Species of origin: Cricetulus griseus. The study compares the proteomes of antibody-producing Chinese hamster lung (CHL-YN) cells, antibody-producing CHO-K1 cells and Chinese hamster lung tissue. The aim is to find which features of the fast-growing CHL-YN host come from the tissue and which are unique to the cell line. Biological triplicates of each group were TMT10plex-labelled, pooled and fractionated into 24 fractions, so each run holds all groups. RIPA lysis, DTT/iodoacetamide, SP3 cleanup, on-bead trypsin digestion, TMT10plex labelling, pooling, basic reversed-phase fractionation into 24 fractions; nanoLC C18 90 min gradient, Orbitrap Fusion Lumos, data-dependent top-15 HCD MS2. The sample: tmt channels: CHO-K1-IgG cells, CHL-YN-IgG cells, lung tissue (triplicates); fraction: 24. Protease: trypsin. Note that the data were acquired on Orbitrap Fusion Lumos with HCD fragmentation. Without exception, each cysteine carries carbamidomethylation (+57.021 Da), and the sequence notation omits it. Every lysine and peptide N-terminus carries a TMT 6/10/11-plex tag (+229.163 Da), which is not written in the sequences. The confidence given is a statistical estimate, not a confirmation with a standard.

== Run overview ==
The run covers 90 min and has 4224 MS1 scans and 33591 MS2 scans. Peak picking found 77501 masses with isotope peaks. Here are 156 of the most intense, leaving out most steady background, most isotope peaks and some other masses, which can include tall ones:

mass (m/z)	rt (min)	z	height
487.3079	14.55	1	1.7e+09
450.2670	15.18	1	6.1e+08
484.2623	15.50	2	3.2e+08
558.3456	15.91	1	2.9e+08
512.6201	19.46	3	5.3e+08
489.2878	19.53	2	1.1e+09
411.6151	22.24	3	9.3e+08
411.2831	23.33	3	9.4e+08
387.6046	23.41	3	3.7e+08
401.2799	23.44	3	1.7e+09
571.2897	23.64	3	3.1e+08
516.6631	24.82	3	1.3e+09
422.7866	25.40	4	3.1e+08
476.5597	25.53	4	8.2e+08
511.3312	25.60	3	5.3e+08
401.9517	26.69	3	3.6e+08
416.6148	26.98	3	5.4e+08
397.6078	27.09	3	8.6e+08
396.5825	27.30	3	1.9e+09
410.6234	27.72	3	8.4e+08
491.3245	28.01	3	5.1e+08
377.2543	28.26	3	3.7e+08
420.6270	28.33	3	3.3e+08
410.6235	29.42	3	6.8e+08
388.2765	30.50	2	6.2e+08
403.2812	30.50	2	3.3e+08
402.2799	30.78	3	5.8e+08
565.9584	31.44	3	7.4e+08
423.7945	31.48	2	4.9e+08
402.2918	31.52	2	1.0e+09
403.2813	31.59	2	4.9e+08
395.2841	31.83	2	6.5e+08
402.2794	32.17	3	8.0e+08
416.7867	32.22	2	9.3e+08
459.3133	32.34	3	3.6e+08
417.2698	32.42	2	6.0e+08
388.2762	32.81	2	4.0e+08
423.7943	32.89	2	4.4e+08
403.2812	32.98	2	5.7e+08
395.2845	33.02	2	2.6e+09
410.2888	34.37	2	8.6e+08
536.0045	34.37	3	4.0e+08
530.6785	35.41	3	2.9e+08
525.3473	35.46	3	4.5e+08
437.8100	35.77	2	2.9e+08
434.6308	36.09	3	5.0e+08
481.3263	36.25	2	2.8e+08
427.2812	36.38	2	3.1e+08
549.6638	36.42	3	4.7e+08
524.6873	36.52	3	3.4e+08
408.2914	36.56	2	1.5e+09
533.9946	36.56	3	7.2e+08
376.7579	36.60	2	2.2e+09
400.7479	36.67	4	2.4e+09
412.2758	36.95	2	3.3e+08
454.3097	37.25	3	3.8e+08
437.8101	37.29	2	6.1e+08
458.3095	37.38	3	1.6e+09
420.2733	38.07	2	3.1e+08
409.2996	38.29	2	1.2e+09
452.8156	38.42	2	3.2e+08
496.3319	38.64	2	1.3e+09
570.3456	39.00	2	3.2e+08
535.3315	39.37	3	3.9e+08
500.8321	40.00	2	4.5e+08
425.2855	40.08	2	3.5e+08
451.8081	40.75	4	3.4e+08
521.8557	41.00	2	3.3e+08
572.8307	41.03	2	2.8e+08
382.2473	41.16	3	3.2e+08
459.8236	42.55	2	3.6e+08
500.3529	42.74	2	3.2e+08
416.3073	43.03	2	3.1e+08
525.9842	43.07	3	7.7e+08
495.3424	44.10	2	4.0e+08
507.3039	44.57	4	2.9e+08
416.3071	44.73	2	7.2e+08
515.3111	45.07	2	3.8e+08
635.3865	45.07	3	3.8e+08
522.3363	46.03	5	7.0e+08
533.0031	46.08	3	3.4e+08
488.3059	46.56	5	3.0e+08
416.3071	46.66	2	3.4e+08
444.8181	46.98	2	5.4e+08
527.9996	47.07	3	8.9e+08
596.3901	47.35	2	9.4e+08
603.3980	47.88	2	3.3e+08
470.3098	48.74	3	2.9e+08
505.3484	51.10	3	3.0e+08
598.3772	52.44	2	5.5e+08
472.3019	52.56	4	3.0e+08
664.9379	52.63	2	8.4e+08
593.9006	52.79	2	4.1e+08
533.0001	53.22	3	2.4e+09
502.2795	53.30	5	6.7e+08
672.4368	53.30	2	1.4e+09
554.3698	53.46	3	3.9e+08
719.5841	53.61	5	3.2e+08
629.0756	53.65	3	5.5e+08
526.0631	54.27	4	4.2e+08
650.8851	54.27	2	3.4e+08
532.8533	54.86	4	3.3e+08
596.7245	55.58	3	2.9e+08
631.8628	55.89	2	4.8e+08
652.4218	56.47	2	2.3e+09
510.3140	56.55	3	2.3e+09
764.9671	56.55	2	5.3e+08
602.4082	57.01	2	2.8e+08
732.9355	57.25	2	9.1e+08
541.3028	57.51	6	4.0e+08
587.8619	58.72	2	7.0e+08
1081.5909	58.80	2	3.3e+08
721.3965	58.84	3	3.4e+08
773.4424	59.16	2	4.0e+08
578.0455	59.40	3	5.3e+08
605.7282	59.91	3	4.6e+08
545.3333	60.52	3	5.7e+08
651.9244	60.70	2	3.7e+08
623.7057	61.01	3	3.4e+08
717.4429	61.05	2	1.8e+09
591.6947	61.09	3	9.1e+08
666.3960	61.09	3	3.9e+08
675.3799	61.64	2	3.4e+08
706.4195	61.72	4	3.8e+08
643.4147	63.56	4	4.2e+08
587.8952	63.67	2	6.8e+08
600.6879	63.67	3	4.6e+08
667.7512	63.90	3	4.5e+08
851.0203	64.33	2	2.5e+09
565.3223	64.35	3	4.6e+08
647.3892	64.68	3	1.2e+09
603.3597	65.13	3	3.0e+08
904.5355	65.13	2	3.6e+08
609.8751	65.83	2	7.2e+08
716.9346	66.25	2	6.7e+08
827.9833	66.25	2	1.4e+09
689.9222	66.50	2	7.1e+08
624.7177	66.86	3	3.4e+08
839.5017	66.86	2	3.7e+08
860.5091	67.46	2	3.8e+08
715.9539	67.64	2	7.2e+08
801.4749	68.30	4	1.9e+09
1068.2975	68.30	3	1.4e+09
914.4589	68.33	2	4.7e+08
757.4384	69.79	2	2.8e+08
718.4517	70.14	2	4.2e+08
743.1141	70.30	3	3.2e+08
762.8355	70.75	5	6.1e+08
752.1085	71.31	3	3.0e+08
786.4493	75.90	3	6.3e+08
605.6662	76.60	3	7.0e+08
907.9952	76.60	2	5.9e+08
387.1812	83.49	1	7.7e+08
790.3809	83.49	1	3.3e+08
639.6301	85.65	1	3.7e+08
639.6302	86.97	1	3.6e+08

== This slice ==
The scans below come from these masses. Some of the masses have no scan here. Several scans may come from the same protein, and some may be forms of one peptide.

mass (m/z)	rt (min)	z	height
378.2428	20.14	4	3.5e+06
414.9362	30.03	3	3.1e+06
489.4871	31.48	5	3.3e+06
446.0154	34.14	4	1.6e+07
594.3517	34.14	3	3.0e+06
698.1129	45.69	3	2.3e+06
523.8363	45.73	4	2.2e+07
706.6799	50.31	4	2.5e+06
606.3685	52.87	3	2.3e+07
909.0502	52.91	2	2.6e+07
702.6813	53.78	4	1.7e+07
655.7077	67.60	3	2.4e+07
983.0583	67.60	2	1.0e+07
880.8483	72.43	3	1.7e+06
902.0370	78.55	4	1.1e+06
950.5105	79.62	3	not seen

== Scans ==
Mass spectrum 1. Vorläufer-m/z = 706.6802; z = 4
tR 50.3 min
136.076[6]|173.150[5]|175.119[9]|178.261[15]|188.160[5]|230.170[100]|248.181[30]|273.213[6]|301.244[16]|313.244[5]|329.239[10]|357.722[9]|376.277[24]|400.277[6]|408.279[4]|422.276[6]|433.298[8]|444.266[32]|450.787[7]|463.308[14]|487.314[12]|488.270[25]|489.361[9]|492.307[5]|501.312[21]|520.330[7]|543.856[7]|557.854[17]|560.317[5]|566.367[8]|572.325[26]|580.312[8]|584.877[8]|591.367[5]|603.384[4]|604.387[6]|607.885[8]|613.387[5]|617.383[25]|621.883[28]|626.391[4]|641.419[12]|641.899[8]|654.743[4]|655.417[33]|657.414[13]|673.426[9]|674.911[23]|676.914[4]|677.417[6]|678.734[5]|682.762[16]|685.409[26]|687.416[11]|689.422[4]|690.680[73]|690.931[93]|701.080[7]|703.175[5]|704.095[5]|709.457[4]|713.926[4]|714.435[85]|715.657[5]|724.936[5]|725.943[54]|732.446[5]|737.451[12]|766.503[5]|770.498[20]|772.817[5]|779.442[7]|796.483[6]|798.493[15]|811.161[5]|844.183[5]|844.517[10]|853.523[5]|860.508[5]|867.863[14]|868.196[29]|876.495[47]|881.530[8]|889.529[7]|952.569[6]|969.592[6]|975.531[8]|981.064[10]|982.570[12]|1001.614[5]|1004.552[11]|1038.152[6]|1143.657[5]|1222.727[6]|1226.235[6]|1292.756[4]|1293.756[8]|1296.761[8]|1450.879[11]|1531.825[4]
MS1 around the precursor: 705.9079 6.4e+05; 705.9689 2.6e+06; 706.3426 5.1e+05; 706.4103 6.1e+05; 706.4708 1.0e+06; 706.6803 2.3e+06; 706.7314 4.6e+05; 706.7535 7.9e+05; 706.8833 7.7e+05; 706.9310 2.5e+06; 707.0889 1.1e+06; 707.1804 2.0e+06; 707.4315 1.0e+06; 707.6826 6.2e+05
Peptide call: VDQIIM[+15.9949]AKPAGGPKPPSGK [secure]
Annotation: 230.170 [cleaved tag] | 690.931 [precursor-CH4SO^4+ 13C] | 714.435 [y5] | 690.680 [precursor-CH4SO^4+] | 725.943 [y11^2+] | 444.266 [b2] | 685.409 [b4] | 572.325 [b3] | 617.383 [y4] | 376.277 [y1] | 770.498 [a5] | 301.244 [a1] | 798.493 [b5] | 657.414 [a4] | 737.451 [PAGGPK internal] | 1450.879 [y11] | 687.416 [b8^2+] | 329.239 [b1] | 357.722 [y5^2+] | 641.899 [y9^2+] | 433.298 [y2] | 881.530 [b6-CH4SO] | 584.877 [y7^2+] | 520.330 [y3] | 952.569 [b7-CH4SO] | 604.387 [y8-H2O^2+] | 677.417 [y10^2+] | 613.387 [y8^2+] | 704.095 [b14^3+] | 689.422 [IM[+15.9949]AK internal] | 603.384 [y12^3+]

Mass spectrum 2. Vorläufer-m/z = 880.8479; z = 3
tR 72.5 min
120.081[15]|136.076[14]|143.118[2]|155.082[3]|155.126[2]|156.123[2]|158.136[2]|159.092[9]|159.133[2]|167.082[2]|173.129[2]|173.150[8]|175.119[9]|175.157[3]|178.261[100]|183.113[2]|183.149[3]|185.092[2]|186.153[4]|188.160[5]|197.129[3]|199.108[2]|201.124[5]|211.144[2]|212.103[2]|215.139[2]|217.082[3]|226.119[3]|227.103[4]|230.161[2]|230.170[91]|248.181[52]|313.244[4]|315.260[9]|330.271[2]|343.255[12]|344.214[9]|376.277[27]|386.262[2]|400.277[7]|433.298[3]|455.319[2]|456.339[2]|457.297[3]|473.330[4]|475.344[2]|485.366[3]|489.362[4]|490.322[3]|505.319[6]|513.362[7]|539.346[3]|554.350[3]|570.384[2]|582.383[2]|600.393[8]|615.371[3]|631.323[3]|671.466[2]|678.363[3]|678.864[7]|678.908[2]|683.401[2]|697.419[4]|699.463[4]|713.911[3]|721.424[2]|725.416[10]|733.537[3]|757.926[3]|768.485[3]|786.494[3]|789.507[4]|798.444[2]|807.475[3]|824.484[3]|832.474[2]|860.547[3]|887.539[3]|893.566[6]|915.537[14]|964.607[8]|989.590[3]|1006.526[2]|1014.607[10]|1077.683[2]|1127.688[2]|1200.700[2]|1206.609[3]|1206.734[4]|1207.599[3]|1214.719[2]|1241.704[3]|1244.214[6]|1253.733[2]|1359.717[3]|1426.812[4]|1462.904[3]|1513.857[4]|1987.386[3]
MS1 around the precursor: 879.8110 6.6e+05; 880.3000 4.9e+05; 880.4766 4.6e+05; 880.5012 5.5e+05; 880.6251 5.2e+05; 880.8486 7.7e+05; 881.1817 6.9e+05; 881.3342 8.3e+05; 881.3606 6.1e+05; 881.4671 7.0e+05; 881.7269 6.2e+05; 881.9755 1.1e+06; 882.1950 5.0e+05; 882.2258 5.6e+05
Peptide call: IGLSVSEVISGYEIACKK [secure]
Annotation: 230.170 [cleaved tag] | 376.277 [y1] | 136.076 [imm. Y] | 915.537 [b7] | 343.255 [b1] | 1014.607 [b8] | 315.260 [a1] | 600.393 [b4] | 964.607 [y4] | 513.362 [b3] | 400.277 [b2] | 893.566 [y3] | 1426.812 [y8] | 1513.857 [y9] | 699.463 [b5] | 1206.734 [y6] | 786.494 [b6] | 887.539 [a7] | 768.485 [b6-H2O] | 539.346 [y5^2+] | 485.366 [a3] | 713.911 [y8^2+] | 733.537 [y2] | 1077.683 [y5] | 1127.688 [b9] | 582.383 [b4-H2O] | 1214.719 [b10] | 1253.733 [b11-H2O] | 671.466 [a5]

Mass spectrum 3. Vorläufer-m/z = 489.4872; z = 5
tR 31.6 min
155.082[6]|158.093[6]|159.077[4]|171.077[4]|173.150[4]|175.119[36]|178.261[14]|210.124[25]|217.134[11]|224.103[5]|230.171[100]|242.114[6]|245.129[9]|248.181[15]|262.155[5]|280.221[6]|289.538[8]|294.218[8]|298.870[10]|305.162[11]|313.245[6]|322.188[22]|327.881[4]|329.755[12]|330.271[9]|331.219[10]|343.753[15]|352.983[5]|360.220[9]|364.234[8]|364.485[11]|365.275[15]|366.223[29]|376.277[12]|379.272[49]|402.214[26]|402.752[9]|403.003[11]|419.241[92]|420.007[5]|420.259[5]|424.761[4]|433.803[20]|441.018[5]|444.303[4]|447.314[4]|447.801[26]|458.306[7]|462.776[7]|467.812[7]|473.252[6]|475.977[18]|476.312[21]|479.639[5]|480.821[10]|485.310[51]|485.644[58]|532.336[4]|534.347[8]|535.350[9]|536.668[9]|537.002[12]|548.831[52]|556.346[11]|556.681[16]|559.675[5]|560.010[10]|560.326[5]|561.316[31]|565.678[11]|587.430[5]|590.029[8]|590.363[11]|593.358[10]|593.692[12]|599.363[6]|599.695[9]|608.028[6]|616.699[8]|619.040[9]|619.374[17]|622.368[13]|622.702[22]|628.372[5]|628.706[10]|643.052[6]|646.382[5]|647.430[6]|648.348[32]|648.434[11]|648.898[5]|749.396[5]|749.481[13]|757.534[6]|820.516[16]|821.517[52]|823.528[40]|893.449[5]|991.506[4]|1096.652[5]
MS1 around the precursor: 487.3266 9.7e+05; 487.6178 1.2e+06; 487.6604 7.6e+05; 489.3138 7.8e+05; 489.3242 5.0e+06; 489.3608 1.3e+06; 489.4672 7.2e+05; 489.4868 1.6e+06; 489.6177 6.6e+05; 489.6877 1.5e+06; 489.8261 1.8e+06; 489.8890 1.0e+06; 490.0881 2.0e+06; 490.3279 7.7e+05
Peptide call: KVAHSDKPGSTSAAPFR [secure]
Annotation: 230.171 [cleaved tag] | 419.241 [y3] | 485.644 [b7^3+ 13C] | 548.831 [b6^2+] | 485.310 [b7^3+] | 379.272 [b3^2+] | 175.119 [y1] | 648.348 [y6] | 561.316 [y5] | 366.223 [b6^3+] | 402.214 [y3-NH3] | 447.801 [b4^2+] | 210.124 [y3^2+] | 322.188 [y2] | 343.753 [b2^2+] | 537.002 [b9^3+ 13C] | 305.162 [y2-NH3] | 217.134 [PF-CO internal] | 565.678 [b10^3+] | 628.706 [b12^3+ 13C] | 298.870 [b4^3+] | 536.668 [b9^3+] | 599.695 [b11^3+ 13C] | 245.129 [PF internal] | 294.218 [b1^2+] | 242.114 [PGS internal] | 599.363 [b11^3+] | 757.534 [b3] | 155.082 [PG internal] | 473.252 [y4-NH3] | 158.093 [y1-NH3] | 587.430 [b1] | 224.103 [PGS-H2O internal] | 628.372 [b12^3+] | 749.396 [y7] | 1096.652 [b6] | 560.326 [SDK internal] | 893.449 [y9] | 159.077 [SA internal] | 327.881 [b5^3+]

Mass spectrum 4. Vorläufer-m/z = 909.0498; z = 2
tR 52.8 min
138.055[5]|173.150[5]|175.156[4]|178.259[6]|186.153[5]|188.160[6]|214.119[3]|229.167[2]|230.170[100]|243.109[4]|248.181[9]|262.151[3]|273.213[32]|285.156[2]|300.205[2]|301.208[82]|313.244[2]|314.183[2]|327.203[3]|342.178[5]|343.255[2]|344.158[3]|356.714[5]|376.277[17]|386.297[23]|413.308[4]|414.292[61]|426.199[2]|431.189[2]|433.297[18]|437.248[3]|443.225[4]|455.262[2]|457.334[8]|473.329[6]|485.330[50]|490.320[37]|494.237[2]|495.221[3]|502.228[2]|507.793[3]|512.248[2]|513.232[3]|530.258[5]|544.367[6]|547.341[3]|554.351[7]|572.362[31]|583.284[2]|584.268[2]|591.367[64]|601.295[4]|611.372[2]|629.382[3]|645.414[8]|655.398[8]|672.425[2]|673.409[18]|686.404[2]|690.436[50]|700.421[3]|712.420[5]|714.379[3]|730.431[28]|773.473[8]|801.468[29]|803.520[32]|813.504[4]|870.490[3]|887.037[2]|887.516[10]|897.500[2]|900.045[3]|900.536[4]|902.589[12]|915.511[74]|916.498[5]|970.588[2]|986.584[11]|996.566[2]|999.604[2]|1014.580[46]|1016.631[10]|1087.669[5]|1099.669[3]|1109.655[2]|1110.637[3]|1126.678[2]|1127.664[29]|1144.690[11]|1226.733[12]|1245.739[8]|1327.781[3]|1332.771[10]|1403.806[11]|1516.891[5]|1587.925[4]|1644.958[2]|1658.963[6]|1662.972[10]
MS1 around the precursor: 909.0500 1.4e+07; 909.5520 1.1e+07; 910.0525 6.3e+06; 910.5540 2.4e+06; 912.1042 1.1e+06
Peptide call: AIASTGANVIVTGGK [secure]
Annotation: 230.170 [cleaved tag] | 301.208 [b1] | 915.511 [b8] | 591.367 [y4] | 414.292 [b2] | 690.436 [y5] | 485.330 [b3] | 1014.580 [b9] | 490.320 [y3] | 803.520 [y6] | 273.213 [a1] | 572.362 [b4] | 1127.664 [b10] | 801.468 [b7] | 730.431 [b6] | 386.297 [a2] | 433.297 [y2] | 673.409 [b5] | 376.277 [y1] | 1226.733 [b11] | 902.589 [y7] | 1144.690 [y10] | 986.584 [a9] | 1403.806 [y13] | 1016.631 [y8] | 1332.771 [y12] | 887.516 [a8] | 773.473 [a7] | 1245.739 [y11] | 457.334 [a3] | 645.414 [a5] | 655.398 [b5-H2O] | 554.351 [b4-H2O] | 544.367 [a4] | 1087.669 [y9] | 712.420 [b6-H2O] | 342.178 [GANV internal] | 1516.891 [y14] | 900.536 [precursor-NH3^2+] | 243.109 [GAN internal] | 214.119 [NV internal] | 1327.781 [b12] | 344.158 [TGAN internal] | 900.045 [precursor-H2O^2+] | 327.203 [NVI internal] | 1099.669 [a10] | 1110.637 [b10-NH3] | 672.425 [y5-H2O] | 999.604 [y8-NH3] | 897.500 [b8-H2O] | 1109.655 [b10-H2O] | 285.156 [ANV internal] | 996.566 [b9-H2O] | 1126.678 [y10-H2O]

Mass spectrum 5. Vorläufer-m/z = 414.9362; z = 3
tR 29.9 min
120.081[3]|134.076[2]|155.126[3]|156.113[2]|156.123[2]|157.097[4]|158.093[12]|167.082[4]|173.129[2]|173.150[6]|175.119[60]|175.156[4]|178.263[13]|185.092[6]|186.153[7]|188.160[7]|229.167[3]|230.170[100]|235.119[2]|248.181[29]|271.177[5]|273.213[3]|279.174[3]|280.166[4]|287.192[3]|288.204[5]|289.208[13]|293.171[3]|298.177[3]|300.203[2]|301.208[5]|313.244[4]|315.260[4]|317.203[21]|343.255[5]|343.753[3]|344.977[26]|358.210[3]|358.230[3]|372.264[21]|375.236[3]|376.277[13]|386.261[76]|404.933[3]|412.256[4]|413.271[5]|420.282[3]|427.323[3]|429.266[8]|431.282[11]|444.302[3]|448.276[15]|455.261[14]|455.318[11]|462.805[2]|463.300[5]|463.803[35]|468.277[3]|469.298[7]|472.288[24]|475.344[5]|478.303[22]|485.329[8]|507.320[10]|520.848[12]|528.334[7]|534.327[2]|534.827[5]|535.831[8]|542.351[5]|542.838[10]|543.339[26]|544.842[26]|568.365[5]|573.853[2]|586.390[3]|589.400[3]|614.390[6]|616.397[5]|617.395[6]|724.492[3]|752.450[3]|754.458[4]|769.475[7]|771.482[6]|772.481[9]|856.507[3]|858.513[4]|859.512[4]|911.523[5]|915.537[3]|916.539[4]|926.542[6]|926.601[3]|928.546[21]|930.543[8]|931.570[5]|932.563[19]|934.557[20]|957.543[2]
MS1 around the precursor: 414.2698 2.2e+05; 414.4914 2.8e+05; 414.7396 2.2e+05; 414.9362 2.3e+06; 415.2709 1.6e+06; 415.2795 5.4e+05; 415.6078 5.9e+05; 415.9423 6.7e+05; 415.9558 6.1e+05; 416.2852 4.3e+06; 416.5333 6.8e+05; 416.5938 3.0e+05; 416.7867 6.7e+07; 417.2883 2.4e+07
Peptide call: SPKPSLR [probable]
Annotation: 230.170 [cleaved tag] | 386.261 [b3^2+] | 175.119 [y1] | 463.803 [y6^2+] | 472.288 [y4] | 478.303 [b5^2+] | 317.203 [b1] | 455.261 [y4-NH3] | 289.208 [a1] | 158.093 [y1-NH3] | 469.298 [b5-H2O^2+] | 542.351 [KPS internal] | 271.177 [y2-NH3] | 288.204 [y2] | 280.166 [PSL-H2O internal] | 358.210 [y3-NH3] | 926.601 [y6] | 298.177 [PSL internal] | 375.236 [y3]

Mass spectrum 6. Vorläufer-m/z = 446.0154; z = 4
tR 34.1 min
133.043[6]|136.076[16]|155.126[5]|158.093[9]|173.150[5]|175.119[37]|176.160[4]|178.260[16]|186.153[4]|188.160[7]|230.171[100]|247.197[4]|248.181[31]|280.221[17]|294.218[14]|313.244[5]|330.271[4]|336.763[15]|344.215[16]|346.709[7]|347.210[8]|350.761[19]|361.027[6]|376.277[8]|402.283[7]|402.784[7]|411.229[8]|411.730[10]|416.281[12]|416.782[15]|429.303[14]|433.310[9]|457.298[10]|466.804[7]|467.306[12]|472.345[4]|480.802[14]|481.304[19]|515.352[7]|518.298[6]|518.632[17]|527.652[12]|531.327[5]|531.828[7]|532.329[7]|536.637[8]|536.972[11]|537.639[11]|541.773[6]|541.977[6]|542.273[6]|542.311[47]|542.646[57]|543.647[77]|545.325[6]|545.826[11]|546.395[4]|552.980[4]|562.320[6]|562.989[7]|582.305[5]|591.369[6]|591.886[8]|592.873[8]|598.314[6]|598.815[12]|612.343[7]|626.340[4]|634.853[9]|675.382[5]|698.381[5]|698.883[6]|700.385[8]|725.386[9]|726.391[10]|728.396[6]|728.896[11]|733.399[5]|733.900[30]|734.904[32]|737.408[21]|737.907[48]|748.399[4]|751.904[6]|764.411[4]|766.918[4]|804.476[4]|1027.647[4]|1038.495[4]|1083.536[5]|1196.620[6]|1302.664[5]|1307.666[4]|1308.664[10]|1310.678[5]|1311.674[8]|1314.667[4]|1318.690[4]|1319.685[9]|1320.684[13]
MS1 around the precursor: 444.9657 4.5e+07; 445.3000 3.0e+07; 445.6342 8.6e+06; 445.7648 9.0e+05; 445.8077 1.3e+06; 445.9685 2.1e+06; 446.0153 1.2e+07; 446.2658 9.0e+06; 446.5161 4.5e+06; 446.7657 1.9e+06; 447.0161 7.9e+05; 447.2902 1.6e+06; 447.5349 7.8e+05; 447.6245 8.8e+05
Peptide call: KLMEECKR [probable]
Annotation: 230.171 [cleaved tag] | 175.119 [y1] | 350.761 [b2^2+] | 294.218 [b1^2+] | 480.802 [b4^2+] | 416.281 [b3^2+] | 158.093 [y1-NH3] | 411.229 [y4^2+] | 346.709 [y3^2+] | 515.352 [y2-NH3] | 133.043 [imm. C(cam)] | 545.325 [b5^2+] | 675.382 [y3-NH3]

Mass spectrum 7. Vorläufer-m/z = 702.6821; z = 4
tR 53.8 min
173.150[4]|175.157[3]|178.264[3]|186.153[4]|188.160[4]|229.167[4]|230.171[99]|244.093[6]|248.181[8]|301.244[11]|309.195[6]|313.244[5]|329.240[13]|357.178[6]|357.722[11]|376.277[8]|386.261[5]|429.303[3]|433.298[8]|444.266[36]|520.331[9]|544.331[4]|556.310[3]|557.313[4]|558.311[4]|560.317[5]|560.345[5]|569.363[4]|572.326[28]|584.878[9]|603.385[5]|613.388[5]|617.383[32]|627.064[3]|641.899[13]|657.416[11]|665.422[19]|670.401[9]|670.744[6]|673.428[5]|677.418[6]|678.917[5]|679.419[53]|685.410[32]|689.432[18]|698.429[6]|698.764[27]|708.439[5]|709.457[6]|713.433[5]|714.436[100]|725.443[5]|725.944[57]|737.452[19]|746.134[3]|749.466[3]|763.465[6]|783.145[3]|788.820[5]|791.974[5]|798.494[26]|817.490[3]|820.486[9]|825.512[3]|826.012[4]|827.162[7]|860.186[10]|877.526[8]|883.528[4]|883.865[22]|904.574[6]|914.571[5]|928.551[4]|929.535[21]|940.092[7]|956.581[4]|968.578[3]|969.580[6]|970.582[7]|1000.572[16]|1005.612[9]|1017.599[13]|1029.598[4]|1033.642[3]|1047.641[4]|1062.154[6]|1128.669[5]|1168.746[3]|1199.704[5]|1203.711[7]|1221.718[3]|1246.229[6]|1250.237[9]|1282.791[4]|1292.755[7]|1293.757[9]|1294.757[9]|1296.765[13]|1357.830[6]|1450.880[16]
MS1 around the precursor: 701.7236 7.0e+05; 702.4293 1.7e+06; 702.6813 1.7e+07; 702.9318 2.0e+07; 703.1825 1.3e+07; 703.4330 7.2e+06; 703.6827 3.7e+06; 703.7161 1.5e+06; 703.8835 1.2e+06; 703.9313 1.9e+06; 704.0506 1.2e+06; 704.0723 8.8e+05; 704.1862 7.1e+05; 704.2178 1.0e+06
Relative to scan 1, the neutral mass is about 15.99 Da lighter. Recurring here: scan 1's y5^2+, y7^2+, y8^2+, y9^2+, y10^2+, y11, y11^2+ and y12^3+. Shifted by that mass, divided by the ion's charge: scan 1's b8^2+ to 679.419, b14^3+ to 698.764.
Peptide call: VDQIIMAKPAGGPKPPSGK [secure]
Annotation: 714.436 [y5] | 230.171 [cleaved tag] | 725.944 [y11^2+] | 679.419 [b8^2+] | 444.266 [b2] | 617.383 [y4] | 685.410 [b4] | 572.326 [b3] | 698.764 [b14^3+] | 798.494 [b5] | 929.535 [b6] | 737.452 [PAGGPK internal] | 1450.880 [y11] | 1000.572 [b7] | 329.240 [b1] | 641.899 [y9^2+] | 301.244 [a1] | 357.722 [y5^2+] | 657.416 [a4] | 520.331 [y3] | 820.486 [b12^2+] | 584.878 [y7^2+] | 1005.612 [y14^2+] | 433.298 [y2] | 376.277 [y1] | 827.162 [y18^3+] | 940.092 [y13^2+] | 763.465 [b10^2+] | 1062.154 [y15^2+] | 677.418 [y10^2+] | 670.744 [y14^3+] | 357.178 [DQI internal] | 904.574 [y12^2+] | 309.195 [y4^2+] | 244.093 [DQ internal] | 1357.830 [b8] | 698.429 [precursor-NH3^4+] | 708.439 [y15^3+] | 788.820 [y17^3+] | 673.428 [IMAK internal] | 613.388 [y8^2+] | 791.974 [b11^2+] | 603.385 [y12^3+] | 560.345 [MAK internal] | 1047.641 [b14^2+] | 544.331 [a3] | 1282.791 [y9] | 569.363 [GGPK internal] | 627.064 [y13^3+] | 1168.746 [y7] | 746.134 [y16^3+] | 429.303 [AK internal]

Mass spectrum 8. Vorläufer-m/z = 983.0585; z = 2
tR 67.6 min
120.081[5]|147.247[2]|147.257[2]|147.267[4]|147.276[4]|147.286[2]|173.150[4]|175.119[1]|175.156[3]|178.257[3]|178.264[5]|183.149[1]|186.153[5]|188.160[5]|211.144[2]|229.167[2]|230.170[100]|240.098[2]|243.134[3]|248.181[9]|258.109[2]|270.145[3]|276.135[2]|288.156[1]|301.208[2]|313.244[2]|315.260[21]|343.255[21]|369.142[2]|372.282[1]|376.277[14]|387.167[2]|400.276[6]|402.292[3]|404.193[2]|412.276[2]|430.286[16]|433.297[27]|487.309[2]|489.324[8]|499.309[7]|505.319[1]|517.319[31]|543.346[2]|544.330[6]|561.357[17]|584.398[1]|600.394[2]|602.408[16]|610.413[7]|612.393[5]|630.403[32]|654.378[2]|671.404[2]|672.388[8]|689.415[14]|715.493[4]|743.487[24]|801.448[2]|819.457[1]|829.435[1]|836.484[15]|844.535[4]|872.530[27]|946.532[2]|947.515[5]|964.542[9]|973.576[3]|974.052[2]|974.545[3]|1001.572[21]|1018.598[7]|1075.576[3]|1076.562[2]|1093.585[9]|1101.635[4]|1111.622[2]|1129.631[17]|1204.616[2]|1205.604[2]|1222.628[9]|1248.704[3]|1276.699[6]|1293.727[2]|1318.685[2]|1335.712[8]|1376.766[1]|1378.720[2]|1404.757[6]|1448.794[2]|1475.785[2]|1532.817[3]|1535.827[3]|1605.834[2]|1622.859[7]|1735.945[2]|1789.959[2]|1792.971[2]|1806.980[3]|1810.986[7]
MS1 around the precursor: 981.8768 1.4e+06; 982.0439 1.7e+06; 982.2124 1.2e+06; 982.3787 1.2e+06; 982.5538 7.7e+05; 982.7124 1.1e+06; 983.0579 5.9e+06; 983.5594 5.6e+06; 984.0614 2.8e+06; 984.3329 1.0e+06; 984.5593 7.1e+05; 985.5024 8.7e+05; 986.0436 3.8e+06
Peptide call: ISSLLEEQFQQGK [secure]
Annotation: 230.170 [cleaved tag] | 630.403 [b4] | 517.319 [b3] | 872.530 [b6] | 433.297 [y2] | 743.487 [b5] | 315.260 [a1] | 1001.572 [b7] | 343.255 [b1] | 561.357 [y3] | 1129.631 [b8] | 602.408 [a4] | 430.286 [b2] | 836.484 [y5] | 376.277 [y1] | 689.415 [y4] | 1093.585 [y7] | 964.542 [y6] | 1222.628 [y8] | 1335.712 [y9] | 489.324 [a3] | 672.388 [y4-NH3] | 1622.859 [y12] | 499.309 [b3-H2O] | 1276.699 [b9] | 1404.757 [b10] | 544.330 [y3-NH3] | 612.393 [b4-H2O] | 947.515 [y6-NH3] | 120.081 [imm. F] | 715.493 [a5] | 844.535 [a6] | 1101.635 [a8] | 1248.704 [a9] | 270.145 [SSL-H2O internal] | 973.576 [a7] | 1535.827 [y11] | 1075.576 [y7-H2O] | 402.292 [a2] | 974.545 [precursor-NH3^2+] | 243.134 [LE internal] | 1532.817 [b11] | 543.346 [y3-H2O] | 258.109 [EQ internal] | 276.135 [QF internal] | 1111.622 [b8-H2O] | 1205.604 [y8-NH3] | 671.404 [y4-H2O] | 1448.794 [y10] | 1605.834 [y12-NH3] | 974.052 [precursor-H2O^2+] | 412.276 [b2-H2O] | 1318.685 [y9-NH3] | 1204.616 [y8-H2O] | 240.098 [EQ-H2O internal] | 404.193 [QFQ internal] | 1076.562 [y7-NH3] | 1376.766 [a10] | 288.156 [SSL internal] | 819.457 [y5-NH3]

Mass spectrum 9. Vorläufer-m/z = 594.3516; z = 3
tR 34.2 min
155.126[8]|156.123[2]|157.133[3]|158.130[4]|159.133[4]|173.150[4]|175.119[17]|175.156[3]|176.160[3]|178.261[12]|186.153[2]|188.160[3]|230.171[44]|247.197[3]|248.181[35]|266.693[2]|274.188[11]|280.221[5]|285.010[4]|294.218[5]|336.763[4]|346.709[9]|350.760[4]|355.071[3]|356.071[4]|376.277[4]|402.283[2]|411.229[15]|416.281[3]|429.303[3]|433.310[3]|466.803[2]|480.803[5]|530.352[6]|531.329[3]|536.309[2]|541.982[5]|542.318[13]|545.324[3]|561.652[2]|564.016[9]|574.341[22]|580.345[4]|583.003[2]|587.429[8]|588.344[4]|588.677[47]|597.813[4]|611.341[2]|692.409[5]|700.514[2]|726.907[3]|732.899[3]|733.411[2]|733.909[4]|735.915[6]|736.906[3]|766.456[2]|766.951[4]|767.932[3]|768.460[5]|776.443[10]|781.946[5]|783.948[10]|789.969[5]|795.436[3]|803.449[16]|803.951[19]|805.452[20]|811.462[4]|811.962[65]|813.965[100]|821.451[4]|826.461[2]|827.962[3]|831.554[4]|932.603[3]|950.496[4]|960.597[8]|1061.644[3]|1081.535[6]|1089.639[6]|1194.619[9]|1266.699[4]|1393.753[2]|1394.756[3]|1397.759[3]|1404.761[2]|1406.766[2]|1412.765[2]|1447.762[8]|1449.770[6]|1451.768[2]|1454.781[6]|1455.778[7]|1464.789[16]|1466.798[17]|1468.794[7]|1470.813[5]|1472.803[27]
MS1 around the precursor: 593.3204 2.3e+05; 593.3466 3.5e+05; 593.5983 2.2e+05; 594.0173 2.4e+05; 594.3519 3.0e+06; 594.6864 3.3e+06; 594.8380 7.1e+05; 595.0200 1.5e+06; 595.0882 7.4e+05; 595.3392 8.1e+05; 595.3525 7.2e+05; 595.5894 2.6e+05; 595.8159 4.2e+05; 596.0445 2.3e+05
The same neutral mass as scan 6, at another charge and at about the same time. Recurring here: scan 6's b1^2+, b2^2+, b3^2+, b4^2+, b5^2+, y1, y3^2+ and y4^2+.
Peptide call: KLMEECKR [secure]
Annotation: 588.677 [precursor-NH3^3+] | 230.171 [cleaved tag] | 175.119 [y1] | 803.449 [y4-H2O] | 411.229 [y4^2+] | 346.709 [y3^2+] | 1194.619 [y7] | 587.429 [b1] | 960.597 [b4] | 1089.639 [b5] | 1081.535 [y6] | 480.803 [b4^2+] | 294.218 [b1^2+] | 692.409 [y3] | 588.344 [precursor-H2O^3+] | 821.451 [y4] | 831.554 [b3] | 350.760 [b2^2+] | 950.496 [y5] | 597.813 [y7^2+] | 545.324 [b5^2+] | 416.281 [b3^2+] | 1061.644 [a5] | 932.603 [a4] | 700.514 [b2] | 266.693 [y2^2+]

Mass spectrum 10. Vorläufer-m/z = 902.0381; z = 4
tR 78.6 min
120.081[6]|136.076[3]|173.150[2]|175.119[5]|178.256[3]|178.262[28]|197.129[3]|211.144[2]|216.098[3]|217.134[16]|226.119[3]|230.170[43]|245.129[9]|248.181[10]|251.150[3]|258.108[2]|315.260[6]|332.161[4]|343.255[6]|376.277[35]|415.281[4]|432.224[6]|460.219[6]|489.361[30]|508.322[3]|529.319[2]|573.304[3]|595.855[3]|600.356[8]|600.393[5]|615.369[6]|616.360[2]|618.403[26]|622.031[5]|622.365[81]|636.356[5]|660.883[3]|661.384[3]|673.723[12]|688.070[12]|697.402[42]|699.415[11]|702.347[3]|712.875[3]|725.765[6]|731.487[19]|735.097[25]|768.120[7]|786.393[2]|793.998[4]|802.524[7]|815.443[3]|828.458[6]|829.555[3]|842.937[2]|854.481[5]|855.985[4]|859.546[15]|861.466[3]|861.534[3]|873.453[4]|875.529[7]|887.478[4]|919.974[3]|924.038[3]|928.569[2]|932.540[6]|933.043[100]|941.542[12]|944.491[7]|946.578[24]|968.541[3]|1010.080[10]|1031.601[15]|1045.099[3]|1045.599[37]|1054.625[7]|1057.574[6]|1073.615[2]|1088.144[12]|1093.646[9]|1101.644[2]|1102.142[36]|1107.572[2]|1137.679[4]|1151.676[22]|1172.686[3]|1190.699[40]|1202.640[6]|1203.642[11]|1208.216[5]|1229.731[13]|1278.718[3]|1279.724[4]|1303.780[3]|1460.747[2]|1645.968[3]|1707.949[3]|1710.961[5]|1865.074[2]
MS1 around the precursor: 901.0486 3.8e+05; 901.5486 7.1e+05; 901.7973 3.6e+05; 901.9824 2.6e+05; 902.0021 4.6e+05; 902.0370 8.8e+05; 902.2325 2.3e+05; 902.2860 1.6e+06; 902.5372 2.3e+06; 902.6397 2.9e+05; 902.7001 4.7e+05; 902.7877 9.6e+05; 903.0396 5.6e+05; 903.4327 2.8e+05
Peptide call: IKEWVDKYDPGALVIPFSGALELK [secure]
Annotation: 933.043 [b9^2+] | 622.365 [b9^3+] | 230.170 [cleaved tag] | 697.402 [b12^3+] | 1190.699 [y9] | 1045.599 [b12^2+] | 1102.142 [b13^2+] | 376.277 [y1] | 489.361 [y2] | 618.403 [y3] | 735.097 [b13^3+] | 946.578 [y7] | 1151.676 [b14^2+] | 731.487 [y4] | 217.134 [PF-CO internal] | 859.546 [y6] | 1229.731 [b6] | 673.723 [b11^3+] | 1010.080 [b11^2+] | 1093.646 [y8] | 245.129 [PF internal] | 802.524 [y5] | 768.120 [b14^3+] | 875.529 [b8^2+] | 343.255 [b1] | 615.369 [b6^2+] | 120.081 [imm. F] | 460.219 [PFSGA internal] | 315.260 [a1] | 636.356 [DKY internal] | 1208.216 [b15^2+] | 600.393 [y3-H2O] | 332.161 [PFS internal] | 415.281 [b3^2+] | 793.998 [b7^2+] | 508.322 [b4^2+] | 829.555 [b3] | 1172.686 [y9-H2O] | 226.119 [PGA internal] | 573.304 [PFSGAL internal] | 216.098 [SGA internal] | 136.076 [imm. Y] | 924.038 [b9-H2O^2+] | 1303.780 [y10] | 595.855 [y9^2+] | 928.569 [y7-H2O] | 1865.074 [b9] | 211.144 [IP internal]
Likely interfering peptide: EGISQEALHTQM[+15.9949]LTAVQEISHLIEPLATAAR (4+), giving 175.119 [y1] | 529.319 [b3] | 699.415 [y7] | 828.458 [y8] | 873.453 [b6] | 941.542 [y9] | 944.491 [b7] | 1054.625 [y10] | 1057.574 [b8] | 1278.718 [y12]

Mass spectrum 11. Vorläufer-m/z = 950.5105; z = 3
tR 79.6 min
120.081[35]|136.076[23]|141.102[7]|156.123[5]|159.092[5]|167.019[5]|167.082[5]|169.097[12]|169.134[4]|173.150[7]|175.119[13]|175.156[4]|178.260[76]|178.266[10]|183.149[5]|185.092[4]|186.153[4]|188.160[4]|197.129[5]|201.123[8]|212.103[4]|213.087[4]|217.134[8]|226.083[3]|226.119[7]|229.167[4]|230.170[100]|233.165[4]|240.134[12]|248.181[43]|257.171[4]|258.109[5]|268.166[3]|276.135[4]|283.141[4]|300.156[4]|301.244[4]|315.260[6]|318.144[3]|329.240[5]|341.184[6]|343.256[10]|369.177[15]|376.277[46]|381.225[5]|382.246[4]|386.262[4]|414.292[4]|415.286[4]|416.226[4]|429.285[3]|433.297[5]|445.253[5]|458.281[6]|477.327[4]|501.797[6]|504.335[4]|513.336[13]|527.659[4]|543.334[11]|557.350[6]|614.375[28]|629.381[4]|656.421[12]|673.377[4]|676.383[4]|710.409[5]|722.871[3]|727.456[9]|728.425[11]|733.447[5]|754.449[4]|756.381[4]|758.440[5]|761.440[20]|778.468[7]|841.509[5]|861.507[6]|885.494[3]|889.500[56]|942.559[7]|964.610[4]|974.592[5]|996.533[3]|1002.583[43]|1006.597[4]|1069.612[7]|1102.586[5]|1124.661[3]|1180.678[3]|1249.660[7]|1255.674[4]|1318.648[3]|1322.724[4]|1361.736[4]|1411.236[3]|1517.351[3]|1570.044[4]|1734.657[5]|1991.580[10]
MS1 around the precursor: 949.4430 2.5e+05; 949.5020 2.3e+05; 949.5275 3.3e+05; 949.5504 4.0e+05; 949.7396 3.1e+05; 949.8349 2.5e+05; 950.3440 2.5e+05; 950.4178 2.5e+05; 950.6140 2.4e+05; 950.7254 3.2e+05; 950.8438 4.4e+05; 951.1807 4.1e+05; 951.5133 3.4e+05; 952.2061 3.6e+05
Peptide call: IAEAFQLPAAEVMFCTLNTHK [secure]
Annotation: 230.170 [cleaved tag] | 889.500 [b6] | 376.277 [y1] | 1002.583 [b7] | 120.081 [imm. F] | 614.375 [b4] | 761.440 [b5] | 369.177 [PAAE internal] | 513.336 [y2] | 240.134 [PAA internal] | 543.334 [b3] | 728.425 [y4] | 343.256 [b1] | 1249.660 [y8] | 942.559 [y6] | 861.507 [a6] | 315.260 [a1] | 1102.586 [y7] | 841.509 [y5] | 733.447 [a5] | 974.592 [a7] | 710.409 [y4-H2O] | 414.292 [b2] | 257.171 [y2^2+] | 300.156 [AEV internal]

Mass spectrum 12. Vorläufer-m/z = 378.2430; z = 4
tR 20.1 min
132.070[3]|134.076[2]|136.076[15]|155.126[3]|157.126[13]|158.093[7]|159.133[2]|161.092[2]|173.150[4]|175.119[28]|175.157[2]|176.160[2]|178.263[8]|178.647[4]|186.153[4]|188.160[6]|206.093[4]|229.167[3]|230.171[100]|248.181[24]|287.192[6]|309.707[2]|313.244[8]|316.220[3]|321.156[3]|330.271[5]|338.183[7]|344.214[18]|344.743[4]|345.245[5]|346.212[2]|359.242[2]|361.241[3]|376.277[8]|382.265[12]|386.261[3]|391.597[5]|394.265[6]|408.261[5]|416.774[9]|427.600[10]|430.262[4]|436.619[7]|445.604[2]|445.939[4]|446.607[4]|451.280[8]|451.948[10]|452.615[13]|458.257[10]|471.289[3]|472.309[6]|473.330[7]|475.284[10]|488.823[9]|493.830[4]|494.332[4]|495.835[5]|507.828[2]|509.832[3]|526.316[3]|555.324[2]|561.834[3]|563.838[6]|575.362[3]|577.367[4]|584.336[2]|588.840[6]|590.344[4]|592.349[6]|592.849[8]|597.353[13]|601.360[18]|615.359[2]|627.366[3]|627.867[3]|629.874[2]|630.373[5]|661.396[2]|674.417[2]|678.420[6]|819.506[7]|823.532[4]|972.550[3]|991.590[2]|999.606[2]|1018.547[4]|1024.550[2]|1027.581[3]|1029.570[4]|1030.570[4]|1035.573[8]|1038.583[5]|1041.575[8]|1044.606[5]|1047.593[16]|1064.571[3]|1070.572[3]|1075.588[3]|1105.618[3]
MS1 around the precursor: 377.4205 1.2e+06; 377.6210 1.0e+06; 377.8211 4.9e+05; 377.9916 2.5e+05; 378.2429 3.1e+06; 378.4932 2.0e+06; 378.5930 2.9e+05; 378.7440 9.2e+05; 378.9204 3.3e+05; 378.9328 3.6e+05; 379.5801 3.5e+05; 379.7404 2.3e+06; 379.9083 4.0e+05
Peptide call: GGNKKYR [probable]
Annotation: 230.171 [cleaved tag] | 175.119 [y1] | 344.214 [b2] | 136.076 [imm. Y] | 458.257 [b3] | 338.183 [y2] | 158.093 [y1-NH3] | 287.192 [b1] | 678.420 [y3-NH3] | 408.261 [b4^2+] | 391.597 [b5^3+] | 430.262 [a3] | 316.220 [a2] | 575.362 [y5-NH3^2+] | 321.156 [y2-NH3]

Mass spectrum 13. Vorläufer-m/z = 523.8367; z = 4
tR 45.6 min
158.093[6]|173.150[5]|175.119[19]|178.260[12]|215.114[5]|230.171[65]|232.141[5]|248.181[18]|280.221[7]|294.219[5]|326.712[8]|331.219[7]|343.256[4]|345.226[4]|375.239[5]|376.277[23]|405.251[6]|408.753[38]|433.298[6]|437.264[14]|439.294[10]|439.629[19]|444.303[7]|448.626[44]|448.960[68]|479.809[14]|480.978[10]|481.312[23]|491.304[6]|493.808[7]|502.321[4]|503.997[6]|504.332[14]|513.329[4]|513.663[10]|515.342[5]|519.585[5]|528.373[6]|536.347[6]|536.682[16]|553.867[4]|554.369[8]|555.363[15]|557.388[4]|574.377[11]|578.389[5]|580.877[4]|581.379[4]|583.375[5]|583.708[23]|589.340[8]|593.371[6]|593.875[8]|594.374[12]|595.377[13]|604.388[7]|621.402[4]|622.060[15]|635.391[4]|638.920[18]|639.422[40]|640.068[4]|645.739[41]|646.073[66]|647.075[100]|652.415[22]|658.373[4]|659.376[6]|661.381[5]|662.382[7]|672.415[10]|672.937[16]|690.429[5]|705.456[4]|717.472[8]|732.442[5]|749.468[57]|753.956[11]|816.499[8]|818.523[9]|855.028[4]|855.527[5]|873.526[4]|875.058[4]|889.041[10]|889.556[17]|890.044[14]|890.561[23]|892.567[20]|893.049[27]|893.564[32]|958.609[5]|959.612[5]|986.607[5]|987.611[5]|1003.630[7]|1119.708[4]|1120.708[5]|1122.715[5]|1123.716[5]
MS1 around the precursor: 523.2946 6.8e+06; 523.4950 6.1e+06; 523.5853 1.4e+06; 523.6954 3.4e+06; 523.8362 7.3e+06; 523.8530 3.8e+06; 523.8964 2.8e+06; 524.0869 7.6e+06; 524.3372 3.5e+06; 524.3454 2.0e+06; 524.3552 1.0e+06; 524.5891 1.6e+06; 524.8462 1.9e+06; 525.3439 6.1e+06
Peptide call: KGGDGIKPPPIIGR [secure]
Annotation: 448.960 [b7^3+ 13C] | 230.171 [cleaved tag] | 749.468 [y7] | 448.626 [b7^3+] | 408.753 [b4^2+] | 652.415 [y6] | 175.119 [y1] | 638.920 [y10^2+] | 555.363 [y5] | 437.264 [b5^2+] | 480.978 [b8^3+] | 816.499 [b4] | 326.712 [y6^2+] | 493.808 [b6^2+] | 158.093 [y1-NH3] | 405.251 [PPPI internal] | 528.373 [GIK internal] | 519.585 [precursor-NH3^4+] | 732.442 [y7-NH3] | 215.114 [y2-NH3] | 375.239 [y7^2+] | 959.612 [b13^2+] | 987.611 [b6 13C] | 583.375 [b11^3+] | 958.609 [a6] | 294.219 [b1^2+] | 986.607 [b6] | 232.141 [y2] | 873.526 [b5] | 553.867 [y8^2+] | 513.329 [b9^3+] | 635.391 [y6-NH3] | 345.226 [y3]

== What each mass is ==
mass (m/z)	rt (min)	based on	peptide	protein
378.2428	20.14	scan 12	GGNKKYR	40S ribosomal protein S8 (A0A061IP26)
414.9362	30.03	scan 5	SPKPSLR	Septin9
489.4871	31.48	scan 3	KVAHSDKPGSTSAAPFR	Vapa
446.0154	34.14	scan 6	KLMEECKR	Vapa
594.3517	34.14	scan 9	KLMEECKR	Vapa
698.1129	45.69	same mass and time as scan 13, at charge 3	KGGDGIKPPPIIGR	Ola1
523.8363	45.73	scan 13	KGGDGIKPPPIIGR	Ola1
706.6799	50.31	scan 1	VDQIIM[+15.9949]AKPAGGPKPPSGK	Cct8
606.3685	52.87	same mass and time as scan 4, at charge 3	AIASTGANVIVTGGK	Cct8
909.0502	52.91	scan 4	AIASTGANVIVTGGK	Cct8
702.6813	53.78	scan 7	VDQIIMAKPAGGPKPPSGK	Cct8
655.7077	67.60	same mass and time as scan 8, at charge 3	ISSLLEEQFQQGK	40S ribosomal protein S8 (A0A061IP26)
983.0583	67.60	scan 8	ISSLLEEQFQQGK	40S ribosomal protein S8 (A0A061IP26)
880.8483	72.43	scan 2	IGLSVSEVISGYEIACKK	Cct8
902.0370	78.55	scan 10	IKEWVDKYDPGALVIPFSGALELK	Ola1
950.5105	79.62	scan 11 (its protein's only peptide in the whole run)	IAEAFQLPAAEVMFCTLNTHK	Prostaglandin E2 receptor EP1 subtype (A0A061I954) (rests on one peptide)

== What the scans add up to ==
- Scans 1, 2, 4 and 7: 3 peptides of T-complex protein 1 subunit theta (Cct8, A0A8C2QC84). These scans cover residues 121-138, 282-296 and 521-539 of its 548 residues.
- Scans 3, 6 and 9: 2 peptides of Vesicle-associated membrane protein-associated protein A (Vapa, A0A9J7FD42). These scans cover residues 215-222 and 246-262 of its 290 residues.
- Scans 8 and 12: 2 peptides of 40S ribosomal protein S8 (LOC100765692, A0A061IP26). These scans cover residues 50-56 and 155-167 of its 222 residues.
- Scans 10 and 13: 2 peptides of Obg-like ATPase 1 (Ola1, A0A8C2LGT8). These scans cover residues 5-18 and 247-270 of its 396 residues.